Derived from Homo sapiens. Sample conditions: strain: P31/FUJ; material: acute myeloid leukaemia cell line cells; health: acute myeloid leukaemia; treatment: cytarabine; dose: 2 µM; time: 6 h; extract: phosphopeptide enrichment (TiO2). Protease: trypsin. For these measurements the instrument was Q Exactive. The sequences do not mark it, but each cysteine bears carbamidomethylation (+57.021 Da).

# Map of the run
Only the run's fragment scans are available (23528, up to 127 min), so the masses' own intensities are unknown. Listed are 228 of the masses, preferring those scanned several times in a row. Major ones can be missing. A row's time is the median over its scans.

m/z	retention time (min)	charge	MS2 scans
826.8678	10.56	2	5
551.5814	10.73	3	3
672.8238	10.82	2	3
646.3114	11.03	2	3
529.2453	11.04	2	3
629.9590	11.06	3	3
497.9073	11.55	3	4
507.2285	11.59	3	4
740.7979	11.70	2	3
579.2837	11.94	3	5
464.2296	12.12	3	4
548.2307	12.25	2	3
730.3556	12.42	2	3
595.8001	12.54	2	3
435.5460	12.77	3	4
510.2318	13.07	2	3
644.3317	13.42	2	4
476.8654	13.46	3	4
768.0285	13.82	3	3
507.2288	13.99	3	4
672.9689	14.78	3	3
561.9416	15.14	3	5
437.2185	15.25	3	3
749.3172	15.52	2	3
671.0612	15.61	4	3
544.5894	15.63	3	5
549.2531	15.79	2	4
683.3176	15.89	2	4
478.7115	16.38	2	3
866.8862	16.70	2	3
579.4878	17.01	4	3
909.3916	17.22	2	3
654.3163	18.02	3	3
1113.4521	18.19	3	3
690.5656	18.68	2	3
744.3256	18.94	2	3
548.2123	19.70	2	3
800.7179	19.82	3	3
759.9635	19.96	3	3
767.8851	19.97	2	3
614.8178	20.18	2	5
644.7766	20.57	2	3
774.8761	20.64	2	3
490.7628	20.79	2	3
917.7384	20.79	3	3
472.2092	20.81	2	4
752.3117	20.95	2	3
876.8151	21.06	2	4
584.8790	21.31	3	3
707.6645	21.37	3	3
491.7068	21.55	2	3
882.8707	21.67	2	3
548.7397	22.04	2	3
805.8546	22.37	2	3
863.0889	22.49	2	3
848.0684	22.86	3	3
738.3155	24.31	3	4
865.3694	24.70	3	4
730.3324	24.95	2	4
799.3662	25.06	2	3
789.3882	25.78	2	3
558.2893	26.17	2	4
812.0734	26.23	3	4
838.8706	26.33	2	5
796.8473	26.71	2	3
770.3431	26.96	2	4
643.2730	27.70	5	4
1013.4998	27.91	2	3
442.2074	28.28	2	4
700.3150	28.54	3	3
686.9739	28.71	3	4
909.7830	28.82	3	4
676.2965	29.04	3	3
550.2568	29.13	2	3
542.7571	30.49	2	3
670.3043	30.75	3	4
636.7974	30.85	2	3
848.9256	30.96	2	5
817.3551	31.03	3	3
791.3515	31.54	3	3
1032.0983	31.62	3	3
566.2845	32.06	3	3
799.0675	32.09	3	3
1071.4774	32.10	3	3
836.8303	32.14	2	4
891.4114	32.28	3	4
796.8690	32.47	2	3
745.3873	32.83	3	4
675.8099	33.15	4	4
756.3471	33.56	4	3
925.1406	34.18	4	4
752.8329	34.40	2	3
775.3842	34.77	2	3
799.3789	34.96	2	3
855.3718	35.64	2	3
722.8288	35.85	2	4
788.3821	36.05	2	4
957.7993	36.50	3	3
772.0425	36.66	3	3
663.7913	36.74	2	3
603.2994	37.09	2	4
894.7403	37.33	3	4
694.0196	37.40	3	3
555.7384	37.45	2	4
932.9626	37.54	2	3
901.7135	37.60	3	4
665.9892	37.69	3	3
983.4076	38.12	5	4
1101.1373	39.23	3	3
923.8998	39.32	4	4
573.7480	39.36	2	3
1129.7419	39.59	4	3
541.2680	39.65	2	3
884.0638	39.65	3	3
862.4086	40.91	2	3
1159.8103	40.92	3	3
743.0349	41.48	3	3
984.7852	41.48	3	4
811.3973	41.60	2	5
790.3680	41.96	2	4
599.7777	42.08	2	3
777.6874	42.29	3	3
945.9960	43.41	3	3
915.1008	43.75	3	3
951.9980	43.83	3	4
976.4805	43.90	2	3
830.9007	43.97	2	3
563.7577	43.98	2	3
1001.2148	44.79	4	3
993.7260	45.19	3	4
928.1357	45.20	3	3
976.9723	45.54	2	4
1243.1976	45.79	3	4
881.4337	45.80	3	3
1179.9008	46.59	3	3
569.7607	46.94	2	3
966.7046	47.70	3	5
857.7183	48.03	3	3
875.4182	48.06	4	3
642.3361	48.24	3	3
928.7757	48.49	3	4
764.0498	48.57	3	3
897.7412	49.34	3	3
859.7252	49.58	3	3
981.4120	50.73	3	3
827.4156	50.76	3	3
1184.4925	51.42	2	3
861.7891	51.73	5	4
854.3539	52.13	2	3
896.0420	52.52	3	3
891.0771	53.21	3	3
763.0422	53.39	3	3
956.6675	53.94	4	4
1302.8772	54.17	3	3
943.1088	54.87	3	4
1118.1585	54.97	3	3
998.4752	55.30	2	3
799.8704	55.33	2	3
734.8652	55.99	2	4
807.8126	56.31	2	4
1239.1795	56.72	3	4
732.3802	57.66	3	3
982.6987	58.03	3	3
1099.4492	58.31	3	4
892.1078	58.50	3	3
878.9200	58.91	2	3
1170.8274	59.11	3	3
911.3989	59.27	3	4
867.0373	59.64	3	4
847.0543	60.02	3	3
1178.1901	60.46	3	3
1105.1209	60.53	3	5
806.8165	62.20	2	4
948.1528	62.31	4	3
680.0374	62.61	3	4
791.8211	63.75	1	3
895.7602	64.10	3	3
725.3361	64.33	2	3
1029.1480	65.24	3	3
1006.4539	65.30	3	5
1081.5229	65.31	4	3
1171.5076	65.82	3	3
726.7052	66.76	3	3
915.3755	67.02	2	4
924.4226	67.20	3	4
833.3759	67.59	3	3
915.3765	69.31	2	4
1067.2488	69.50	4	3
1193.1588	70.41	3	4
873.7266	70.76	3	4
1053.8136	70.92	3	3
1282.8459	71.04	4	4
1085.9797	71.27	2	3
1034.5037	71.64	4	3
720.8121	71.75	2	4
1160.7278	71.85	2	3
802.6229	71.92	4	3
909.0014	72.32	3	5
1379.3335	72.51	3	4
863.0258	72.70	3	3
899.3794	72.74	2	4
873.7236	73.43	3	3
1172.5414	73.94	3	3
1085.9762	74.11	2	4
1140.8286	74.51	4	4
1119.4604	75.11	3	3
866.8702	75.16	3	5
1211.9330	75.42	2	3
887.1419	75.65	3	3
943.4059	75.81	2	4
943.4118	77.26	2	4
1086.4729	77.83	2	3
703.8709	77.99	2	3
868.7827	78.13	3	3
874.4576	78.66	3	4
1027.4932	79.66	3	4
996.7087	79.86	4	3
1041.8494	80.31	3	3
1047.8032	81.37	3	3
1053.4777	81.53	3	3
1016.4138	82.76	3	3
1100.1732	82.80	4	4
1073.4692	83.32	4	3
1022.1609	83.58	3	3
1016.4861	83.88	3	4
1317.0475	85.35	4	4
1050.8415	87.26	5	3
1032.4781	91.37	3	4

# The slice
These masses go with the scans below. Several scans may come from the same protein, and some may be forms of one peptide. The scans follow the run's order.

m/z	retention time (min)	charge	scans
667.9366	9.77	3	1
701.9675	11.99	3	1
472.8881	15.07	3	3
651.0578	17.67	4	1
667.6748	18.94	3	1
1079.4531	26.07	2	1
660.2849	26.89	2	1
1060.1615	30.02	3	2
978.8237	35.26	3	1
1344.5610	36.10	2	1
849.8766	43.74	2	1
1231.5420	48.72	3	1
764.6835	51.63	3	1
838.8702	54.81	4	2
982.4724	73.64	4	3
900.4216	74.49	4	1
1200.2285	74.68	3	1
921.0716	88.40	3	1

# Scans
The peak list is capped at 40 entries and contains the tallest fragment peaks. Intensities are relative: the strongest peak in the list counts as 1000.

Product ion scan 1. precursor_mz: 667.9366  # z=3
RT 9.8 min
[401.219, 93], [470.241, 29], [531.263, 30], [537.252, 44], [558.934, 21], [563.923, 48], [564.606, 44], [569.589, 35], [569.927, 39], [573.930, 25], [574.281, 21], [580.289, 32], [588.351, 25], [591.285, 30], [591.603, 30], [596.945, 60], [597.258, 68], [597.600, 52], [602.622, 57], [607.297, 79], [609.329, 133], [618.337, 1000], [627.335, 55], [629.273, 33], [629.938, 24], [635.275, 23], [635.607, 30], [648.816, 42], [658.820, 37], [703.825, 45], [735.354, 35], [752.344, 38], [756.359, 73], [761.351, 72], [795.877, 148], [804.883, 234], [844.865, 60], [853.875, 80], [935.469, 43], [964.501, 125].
Fragment assignments:
ion	m/z
y3 +PER	401.219
y10²⁺	629.273
y14²⁺	853.875
y4-H3PO4	470.241
y5-H3PO4	607.297
y6-H3PO4	735.354
y8-H3PO4	935.469
y10-H3PO4²⁺	580.289
y11-H3PO4²⁺	648.816
y13-H3PO4²⁺	756.359
y14-H3PO4²⁺	804.883
y14-H2O²⁺	844.865
parent-H3PO4³⁺	635.275
parent-H3PO4³⁺+i	635.607
Candidate sequences:
#1 NT[Phospho]PSQHSHSIQHS[Phospho]PER - secure, 98%

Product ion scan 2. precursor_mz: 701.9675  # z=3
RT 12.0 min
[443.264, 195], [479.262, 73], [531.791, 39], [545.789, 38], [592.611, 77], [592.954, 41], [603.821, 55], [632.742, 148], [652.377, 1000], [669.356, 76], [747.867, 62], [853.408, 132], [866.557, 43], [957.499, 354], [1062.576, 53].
Fragment assignments: no ion series assigned
Candidate sequences:
#1 NYELS[Phospho]FQGMIQTNIAS[Phospho]K - outside chance, 20%
#2 NYELS[Phospho]FQGMIQT[Phospho]NIASK - outside chance, 10%
#3 NYELSFQGMIQT[Phospho]NIAS[Phospho]K - outside chance, 10%
#4 NY[Phospho]ELSFQGMIQTNIAS[Phospho]K - outside chance, 10%
The peaks do not settle the modification site.

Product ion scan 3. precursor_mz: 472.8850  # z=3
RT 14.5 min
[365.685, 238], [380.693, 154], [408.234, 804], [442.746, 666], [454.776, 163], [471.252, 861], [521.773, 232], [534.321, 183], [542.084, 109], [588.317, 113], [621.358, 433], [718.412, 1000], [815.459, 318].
Fragment assignments:
ion	m/z
y5	534.321
y6 +S	621.358
y7 +P	718.412
y8 +P	815.459
y8²⁺	408.234
y9-H3PO4²⁺	442.746
y10-H3PO4²⁺	471.252
y11-H3PO4²⁺	521.773
Candidate sequences:
#1 EFTGS[Phospho]PPSSATKK - secure, 99%

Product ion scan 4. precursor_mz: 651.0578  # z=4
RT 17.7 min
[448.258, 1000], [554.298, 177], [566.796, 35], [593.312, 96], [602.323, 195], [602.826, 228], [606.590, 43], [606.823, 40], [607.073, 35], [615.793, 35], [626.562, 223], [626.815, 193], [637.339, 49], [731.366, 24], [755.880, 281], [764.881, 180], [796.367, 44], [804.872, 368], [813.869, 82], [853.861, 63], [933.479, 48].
Fragment assignments:
ion	m/z
y7²⁺	448.258
y9²⁺ +PD	554.298
b10²⁺	615.793
b14²⁺	853.861
y11-H3PO4²⁺	637.339
b10-H3PO4²⁺	566.796
b14-H3PO4²⁺	804.872
parent-H3PO4⁴⁺	626.562
parent-H3PO4⁴⁺+i	626.815
Candidate sequences:
#1 SRS[Phospho]PITTNHRPS[Phospho]PDPEQRPLR - uncertain, 40%
#2 S[Phospho]RSPITTNHRPS[Phospho]PDPEQRPLR - outside chance, 10%
The peaks do not settle the modification site.

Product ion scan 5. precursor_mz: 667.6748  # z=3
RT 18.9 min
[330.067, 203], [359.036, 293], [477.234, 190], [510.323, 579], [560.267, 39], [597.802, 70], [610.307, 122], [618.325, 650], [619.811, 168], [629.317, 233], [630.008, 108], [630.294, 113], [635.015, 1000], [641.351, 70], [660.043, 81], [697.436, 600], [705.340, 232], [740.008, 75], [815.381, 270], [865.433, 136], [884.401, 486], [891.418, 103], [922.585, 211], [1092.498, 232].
Fragment assignments:
ion	m/z
y6	697.436
y8 +PK	922.585
y9²⁺ +P	510.323
b6	630.294
b8 +AN	815.381
b16²⁺	865.433
b9-H3PO4	884.401
parent-H3PO4³⁺	635.015
Candidate sequences:
#1 RVGMADANS[Phospho]PPKPLSKPR - probable, 90%

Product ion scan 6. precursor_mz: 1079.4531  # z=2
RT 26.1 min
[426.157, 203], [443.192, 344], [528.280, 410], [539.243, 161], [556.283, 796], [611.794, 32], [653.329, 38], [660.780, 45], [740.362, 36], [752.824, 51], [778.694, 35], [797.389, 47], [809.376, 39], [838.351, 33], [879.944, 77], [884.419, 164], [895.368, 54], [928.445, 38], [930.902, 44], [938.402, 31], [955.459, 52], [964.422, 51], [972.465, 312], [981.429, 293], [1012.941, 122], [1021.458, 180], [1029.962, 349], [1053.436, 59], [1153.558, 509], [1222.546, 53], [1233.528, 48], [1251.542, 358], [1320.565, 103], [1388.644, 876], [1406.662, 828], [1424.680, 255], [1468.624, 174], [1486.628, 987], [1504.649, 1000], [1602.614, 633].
Fragment assignments: no ion series assigned
Candidate sequences: no confident match

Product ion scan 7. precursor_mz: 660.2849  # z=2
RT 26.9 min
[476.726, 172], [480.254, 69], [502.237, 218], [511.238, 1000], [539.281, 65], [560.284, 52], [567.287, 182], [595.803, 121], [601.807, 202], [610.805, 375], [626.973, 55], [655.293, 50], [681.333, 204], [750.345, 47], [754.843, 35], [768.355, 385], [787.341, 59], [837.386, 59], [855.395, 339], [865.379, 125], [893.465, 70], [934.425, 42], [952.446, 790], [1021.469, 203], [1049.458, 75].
Fragment assignments:
ion	m/z
y4	480.254
y5 +S	567.287
y6 +N	681.333
y7 +S	768.355
y8 +S	855.395
y9 +P	952.446
y9²⁺	476.726
y7-H2O	750.345
y8-H2O	837.386
y9-H2O	934.425
y10-H3PO4	1021.469
y10-H3PO4²⁺	511.238
b7-H3PO4	655.293
Candidate sequences:
#1 SLS[Phospho]PSSNSAFSR - secure, 99%

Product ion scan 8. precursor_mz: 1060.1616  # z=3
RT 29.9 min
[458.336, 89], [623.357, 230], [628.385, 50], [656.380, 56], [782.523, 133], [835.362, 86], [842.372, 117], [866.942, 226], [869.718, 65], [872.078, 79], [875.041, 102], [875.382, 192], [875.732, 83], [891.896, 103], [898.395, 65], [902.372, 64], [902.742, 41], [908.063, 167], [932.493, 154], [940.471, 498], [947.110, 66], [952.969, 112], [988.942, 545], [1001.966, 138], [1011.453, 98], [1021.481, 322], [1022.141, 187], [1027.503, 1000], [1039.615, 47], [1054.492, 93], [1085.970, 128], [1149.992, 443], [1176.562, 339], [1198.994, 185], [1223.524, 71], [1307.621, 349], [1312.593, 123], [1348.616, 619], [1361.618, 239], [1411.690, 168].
Fragment assignments:
ion	m/z
y4	458.336
y7 +PQV	782.523
y9 +EQ	1039.615
y17²⁺	1001.966
b5	623.357
b8 +PPD	932.493
b10 +ED	1176.562
b12 +GD	1348.616
b20²⁺	1198.994
y15-H3PO4²⁺	866.942
y17-H3PO4²⁺	952.969
b15-H3PO4²⁺	835.362
b19-H3PO4²⁺	1085.970
b20-H3PO4²⁺	1149.992
b24-H3PO4²⁺	1361.618
parent-H3PO4³⁺	1027.503
parent-NH3³⁺	1054.492
Candidate sequences:
#1 RIQPQPPDEDGDHS[Phospho]DKEDEQPQVVVLK - probable, 90%

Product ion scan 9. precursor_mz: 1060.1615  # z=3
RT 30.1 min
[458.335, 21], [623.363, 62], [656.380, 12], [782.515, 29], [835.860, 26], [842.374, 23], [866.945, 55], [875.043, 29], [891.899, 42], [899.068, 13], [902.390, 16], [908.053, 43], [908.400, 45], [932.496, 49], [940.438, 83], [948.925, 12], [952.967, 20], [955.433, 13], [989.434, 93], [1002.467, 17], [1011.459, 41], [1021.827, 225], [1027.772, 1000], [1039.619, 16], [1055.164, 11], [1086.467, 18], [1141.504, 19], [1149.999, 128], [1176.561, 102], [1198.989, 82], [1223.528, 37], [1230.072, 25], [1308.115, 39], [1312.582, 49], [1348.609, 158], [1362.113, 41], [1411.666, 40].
Same precursor as scan 8 and at about the same time. Shared peaks include scan 8's b5, b8, b10, b12, b20²⁺, y4, y7 and y9.
Fragment assignments:
ion	m/z
y4	458.335
y7 +PQV	782.515
y9 +EQ	1039.619
b5	623.363
b8 +PPD	932.496
b10 +ED	1176.561
b12 +GD	1348.609
b20²⁺	1198.989
y15-H3PO4²⁺	866.945
y17-H3PO4²⁺	952.967
b20-H3PO4²⁺	1149.999
Candidate sequences:
#1 RIQPQPPDEDGDHS[Phospho]DKEDEQPQVVVLK - probable, 90%

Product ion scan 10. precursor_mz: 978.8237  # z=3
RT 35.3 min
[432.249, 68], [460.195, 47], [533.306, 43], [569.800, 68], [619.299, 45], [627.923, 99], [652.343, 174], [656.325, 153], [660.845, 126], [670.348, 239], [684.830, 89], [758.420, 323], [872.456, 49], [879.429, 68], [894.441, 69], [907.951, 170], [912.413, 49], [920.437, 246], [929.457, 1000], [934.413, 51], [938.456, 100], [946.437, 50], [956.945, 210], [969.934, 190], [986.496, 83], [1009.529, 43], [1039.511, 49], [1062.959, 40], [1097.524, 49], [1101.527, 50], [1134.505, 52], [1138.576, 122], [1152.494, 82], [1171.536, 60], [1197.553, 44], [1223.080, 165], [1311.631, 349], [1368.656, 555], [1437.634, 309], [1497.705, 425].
Fragment assignments:
ion	m/z
y4	432.249
y5 +T	533.306
y7 +PQ	758.420
y8 +N	872.456
y9 +N	986.496
y12 +PNN	1311.631
y12²⁺	656.325
y13 +G	1368.656
y13²⁺	684.830
y14 +E	1497.705
b7	670.348
b10 +PEI	1009.529
b11 +E	1138.576
b11²⁺	569.800
y11-NH3	1197.553
b7-H2O	652.343
b9-NH3	879.429
b13-H2O²⁺	660.845
Candidate sequences:
#1 PGSNSKVPEIEVTVEGPNNNNPQTSAVR - probable, 90%

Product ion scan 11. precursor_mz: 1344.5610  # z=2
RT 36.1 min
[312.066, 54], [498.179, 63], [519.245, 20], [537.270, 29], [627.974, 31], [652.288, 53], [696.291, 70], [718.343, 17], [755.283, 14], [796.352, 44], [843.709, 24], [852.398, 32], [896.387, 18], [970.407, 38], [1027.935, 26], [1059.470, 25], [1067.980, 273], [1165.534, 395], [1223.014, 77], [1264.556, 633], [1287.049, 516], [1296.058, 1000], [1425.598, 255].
Fragment assignments:
ion	m/z
y4	537.270
y5 +D	652.288
y7 +SI	852.398
y10 +PSE	1165.534
y18²⁺	1067.980
y18-NH3²⁺	1059.470
b7-H3PO4	796.352
b12-H3PO4	1425.598
internal PKDTFE	718.343
Candidate sequences:
#1 S[Phospho]QEEPKDTFEHDPSESIDEFNK - probable, 90%

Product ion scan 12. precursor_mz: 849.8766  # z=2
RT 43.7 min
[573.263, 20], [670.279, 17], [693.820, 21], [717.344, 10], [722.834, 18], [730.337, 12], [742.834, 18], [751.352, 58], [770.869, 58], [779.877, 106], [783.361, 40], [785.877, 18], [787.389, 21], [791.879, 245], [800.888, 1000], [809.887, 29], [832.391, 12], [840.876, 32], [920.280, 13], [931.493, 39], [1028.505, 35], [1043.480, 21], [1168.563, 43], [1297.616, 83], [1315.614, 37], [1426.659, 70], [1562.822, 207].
Fragment assignments:
ion	m/z
y5	730.337
y9	1168.563
y10 +E	1297.616
b13-H3PO4	1426.659
parent-H3PO4²⁺	800.888
parent-H2O²⁺	840.876
Candidate sequences:
#1 NESAESTLHS[Phospho]QFIR - favoured, 80%

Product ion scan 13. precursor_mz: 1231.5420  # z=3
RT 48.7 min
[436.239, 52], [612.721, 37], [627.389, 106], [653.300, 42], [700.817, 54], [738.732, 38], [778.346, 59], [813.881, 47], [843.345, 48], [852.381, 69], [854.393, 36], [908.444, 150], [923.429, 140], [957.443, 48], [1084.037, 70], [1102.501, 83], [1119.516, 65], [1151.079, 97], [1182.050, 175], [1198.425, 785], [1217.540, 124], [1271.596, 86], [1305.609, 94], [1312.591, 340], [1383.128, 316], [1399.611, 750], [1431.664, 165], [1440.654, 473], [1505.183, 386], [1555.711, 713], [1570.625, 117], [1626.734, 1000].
Fragment assignments:
ion	m/z
y4	436.239
y8	908.444
y12	1312.591
y13 +S	1399.611
y15 +GV	1555.711
y15²⁺	778.346
y16 +A	1626.734
y16²⁺	813.881
b12	1217.540
y17-H2O²⁺	854.393
b10-H3PO4	923.429
Candidate sequences:
#1 EAGSGPARQS[Phospho]PVAMETASTGVAGVSSAMDHTFSTTSK picked at isotope +2 - uncertain, 45%
#2 EAGS[Phospho]GPARQSPVAMETASTGVAGVSSAMDHTFSTTSK picked at isotope +2 - outside chance, 10%
The peaks do not settle the modification site.

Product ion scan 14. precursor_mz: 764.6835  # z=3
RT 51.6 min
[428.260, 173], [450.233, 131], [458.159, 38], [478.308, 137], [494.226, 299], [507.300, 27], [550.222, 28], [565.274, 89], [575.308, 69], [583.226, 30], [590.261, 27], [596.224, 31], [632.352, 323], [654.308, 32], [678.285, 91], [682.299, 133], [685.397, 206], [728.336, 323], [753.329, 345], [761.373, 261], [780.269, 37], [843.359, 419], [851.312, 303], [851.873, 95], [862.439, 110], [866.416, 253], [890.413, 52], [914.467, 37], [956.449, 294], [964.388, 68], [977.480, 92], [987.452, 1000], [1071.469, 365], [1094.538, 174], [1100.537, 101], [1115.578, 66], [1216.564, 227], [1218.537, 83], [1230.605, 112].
Fragment assignments:
ion	m/z
y7	890.413
y8 +P	987.452
y8²⁺	494.226
y9 +L	1100.537
b6	780.269
b7 +A	851.312
b8 +I	964.388
b5-H3PO4	583.226
b6-H3PO4	682.299
b7-H3PO4	753.329
b8-H3PO4	866.416
b10-H3PO4	1094.538
internal PEGEH	550.222
internal PEGEHQ	678.285
Candidate sequences:
#1 S[Phospho]HNDFVAILDLPEGEHQYK - probable, 90%

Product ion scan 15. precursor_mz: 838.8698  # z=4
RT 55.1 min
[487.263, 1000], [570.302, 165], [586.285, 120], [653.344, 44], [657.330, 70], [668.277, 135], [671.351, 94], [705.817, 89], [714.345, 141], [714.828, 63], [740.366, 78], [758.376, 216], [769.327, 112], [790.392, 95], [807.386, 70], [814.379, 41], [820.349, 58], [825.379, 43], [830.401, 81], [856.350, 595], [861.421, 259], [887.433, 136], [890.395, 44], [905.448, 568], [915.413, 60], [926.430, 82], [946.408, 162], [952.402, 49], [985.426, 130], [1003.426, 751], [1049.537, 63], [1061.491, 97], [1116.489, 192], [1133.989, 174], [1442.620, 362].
Fragment assignments:
ion	m/z
y5	487.263
y6 +T[Phospho]	668.277
y7 +T	769.327
y8 +S	856.350
y9 +F	1003.426
y10 +L	1116.489
y14²⁺	714.828
y6-H3PO4	570.302
y7-H3PO4	671.351
y8-H3PO4	758.376
y9-H3PO4	905.448
y9-H2O	985.426
y14-H2O²⁺	705.817
parent-H3PO4⁴⁺	814.379
Candidate sequences:
#1 TVAIS[Phospho]DAAQLPHDYCTTPGGTLFSTT[Phospho]PGGTR - outside chance, 15%
#2 T[Phospho]VAISDAAQLPHDYCTTPGGTLFSTT[Phospho]PGGTR - outside chance, 15%
#3 TVAISDAAQLPHDYCTT[Phospho]PGGTLFSTT[Phospho]PGGTR - outside chance, 15%
#4 TVAISDAAQLPHDY[Phospho]CTTPGGTLFSTT[Phospho]PGGTR - outside chance, 10%
The peaks do not settle the modification site.

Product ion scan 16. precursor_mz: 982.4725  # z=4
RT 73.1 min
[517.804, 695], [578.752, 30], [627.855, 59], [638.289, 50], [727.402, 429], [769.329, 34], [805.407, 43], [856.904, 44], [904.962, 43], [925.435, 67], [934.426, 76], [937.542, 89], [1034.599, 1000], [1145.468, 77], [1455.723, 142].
Fragment assignments: no ion series assigned
Candidate sequences: not identified

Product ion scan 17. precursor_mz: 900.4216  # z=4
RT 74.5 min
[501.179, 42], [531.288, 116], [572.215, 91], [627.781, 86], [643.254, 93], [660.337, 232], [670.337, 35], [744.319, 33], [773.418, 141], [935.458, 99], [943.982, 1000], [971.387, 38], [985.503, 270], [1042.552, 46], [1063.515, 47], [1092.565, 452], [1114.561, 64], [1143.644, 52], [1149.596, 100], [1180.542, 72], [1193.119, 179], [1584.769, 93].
Fragment assignments:
ion	m/z
y4	531.288
y5 +E	660.337
y6 +L	773.418
y10	1143.644
y16²⁺	943.982
y16-NH3²⁺	935.458
y17-H3PO4²⁺	985.503
y19-H3PO4²⁺	1092.565
b8-H2O	971.387
Candidate sequences:
#1 YFDDEFTAQSITIT[Phospho]PPDRYDSLGLLELDQR - uncertain, 60%

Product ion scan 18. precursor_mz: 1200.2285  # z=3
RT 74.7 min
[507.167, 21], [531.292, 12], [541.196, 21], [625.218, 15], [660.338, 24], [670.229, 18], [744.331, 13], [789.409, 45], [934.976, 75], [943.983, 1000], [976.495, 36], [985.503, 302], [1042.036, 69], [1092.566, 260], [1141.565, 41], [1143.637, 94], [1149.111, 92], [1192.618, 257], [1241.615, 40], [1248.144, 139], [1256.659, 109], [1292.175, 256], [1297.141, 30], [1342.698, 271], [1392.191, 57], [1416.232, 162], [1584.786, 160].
Fragment assignments:
ion	m/z
y4	531.292
y5 +E	660.338
y10	1143.637
y13²⁺ +RYD	789.409
y16²⁺ +PPD	943.983
y19²⁺ +TIT[Phospho]	1141.565
y21²⁺ +SI	1241.615
b4	541.196
b5 +E	670.229
y16-H2O²⁺	934.976
y17-H3PO4²⁺	985.503
y18-H3PO4²⁺	1042.036
y19-H3PO4²⁺	1092.566
y20-H3PO4²⁺	1149.111
y21-H3PO4²⁺	1192.618
y22-H3PO4²⁺	1256.659
y22-NH3²⁺	1297.141
y23-H3PO4²⁺	1292.175
y24-H3PO4²⁺	1342.698
y25-H3PO4²⁺	1416.232
internal PPDRYD	744.331
Candidate sequences:
#1 YFDDEFTAQSITIT[Phospho]PPDRYDSLGLLELDQR - secure, 99%

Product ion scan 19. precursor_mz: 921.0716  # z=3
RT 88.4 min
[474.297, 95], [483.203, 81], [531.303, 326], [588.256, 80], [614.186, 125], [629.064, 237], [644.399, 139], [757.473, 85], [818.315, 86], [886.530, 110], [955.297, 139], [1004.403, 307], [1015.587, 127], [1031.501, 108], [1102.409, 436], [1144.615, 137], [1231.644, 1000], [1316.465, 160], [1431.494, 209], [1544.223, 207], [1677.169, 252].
Fragment assignments:
ion	m/z
y4	474.297
y6 +LG	644.399
y7 +L	757.473
y8 +E	886.530
y9 +E	1015.587
y10 +E	1144.615
y11 +S	1231.644
b5	614.186
b8 +PED	955.297
b11 +FVD	1316.465
b12 +D	1431.494
b9-H3PO4	1004.403
Candidate sequences:
#1 PS[Phospho]FSDPEDFVDDVSEEELLGDVLK - uncertain, 60%
#2 PSFS[Phospho]DPEDFVDDVSEEELLGDVLK - uncertain, 40%
The peaks do not settle the modification site.

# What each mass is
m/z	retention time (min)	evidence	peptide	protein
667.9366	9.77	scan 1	NT[Phospho]PSQHSHSIQHS[Phospho]PER	BCLAF1
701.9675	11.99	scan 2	NYELS[Phospho]FQGMIQTNIAS[Phospho]K (only a guess)	ZC3HAV1, if the peptide is right
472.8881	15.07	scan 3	EFTGS[Phospho]PPSSATKK	TBC1D5
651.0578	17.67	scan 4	SRS[Phospho]PITTNHRPS[Phospho]PDPEQRPLR (only a guess)	ETV6, if the peptide is right
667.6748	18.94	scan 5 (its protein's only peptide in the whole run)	RVGMADANS[Phospho]PPKPLSKPR	DNMT1 (rests on one peptide)
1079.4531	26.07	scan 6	unknown	-
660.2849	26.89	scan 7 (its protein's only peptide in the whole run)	SLS[Phospho]PSSNSAFSR	JCAD (rests on one peptide)
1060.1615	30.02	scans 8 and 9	RIQPQPPDEDGDHS[Phospho]DKEDEQPQVVVLK	KIAA1143
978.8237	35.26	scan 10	PGSNSKVPEIEVTVEGPNNNNPQTSAVR	GTF2I
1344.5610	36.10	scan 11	S[Phospho]QEEPKDTFEHDPSESIDEFNK	BCLAF1
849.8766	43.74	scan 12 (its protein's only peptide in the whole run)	NESAESTLHS[Phospho]QFIR (uncertain)	TRPM6, if the peptide is right (rests on one peptide)
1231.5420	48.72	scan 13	EAGSGPARQS[Phospho]PVAMETASTGVAGVSSAMDHTFSTTSK picked at isotope +2 (only a guess)	RTN1, if the peptide is right
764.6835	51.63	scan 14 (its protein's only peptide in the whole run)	S[Phospho]HNDFVAILDLPEGEHQYK	PRKAB2 (rests on one peptide)
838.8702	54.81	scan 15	TVAIS[Phospho]DAAQLPHDYCTTPGGTLFSTT[Phospho]PGGTR (only a guess)	EIF4EBP2, if the peptide is right
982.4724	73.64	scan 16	unknown	-
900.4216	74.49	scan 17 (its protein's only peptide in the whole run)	YFDDEFTAQSITIT[Phospho]PPDRYDSLGLLELDQR (uncertain)	AKT2, if the peptide is right (rests on one peptide)
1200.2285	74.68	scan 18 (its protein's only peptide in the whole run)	YFDDEFTAQSITIT[Phospho]PPDRYDSLGLLELDQR	AKT2 (rests on one peptide)
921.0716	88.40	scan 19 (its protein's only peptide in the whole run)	PS[Phospho]FSDPEDFVDDVSEEELLGDVLK (site uncertain)	EIF3B (rests on one peptide)

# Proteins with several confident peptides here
- Scans 1 and 11: 2 peptides of Bcl-2-associated transcription factor 1 (BCLAF1, Q9NYF8). These scans cover residues 183-204 and 256-271 of its 920 residues.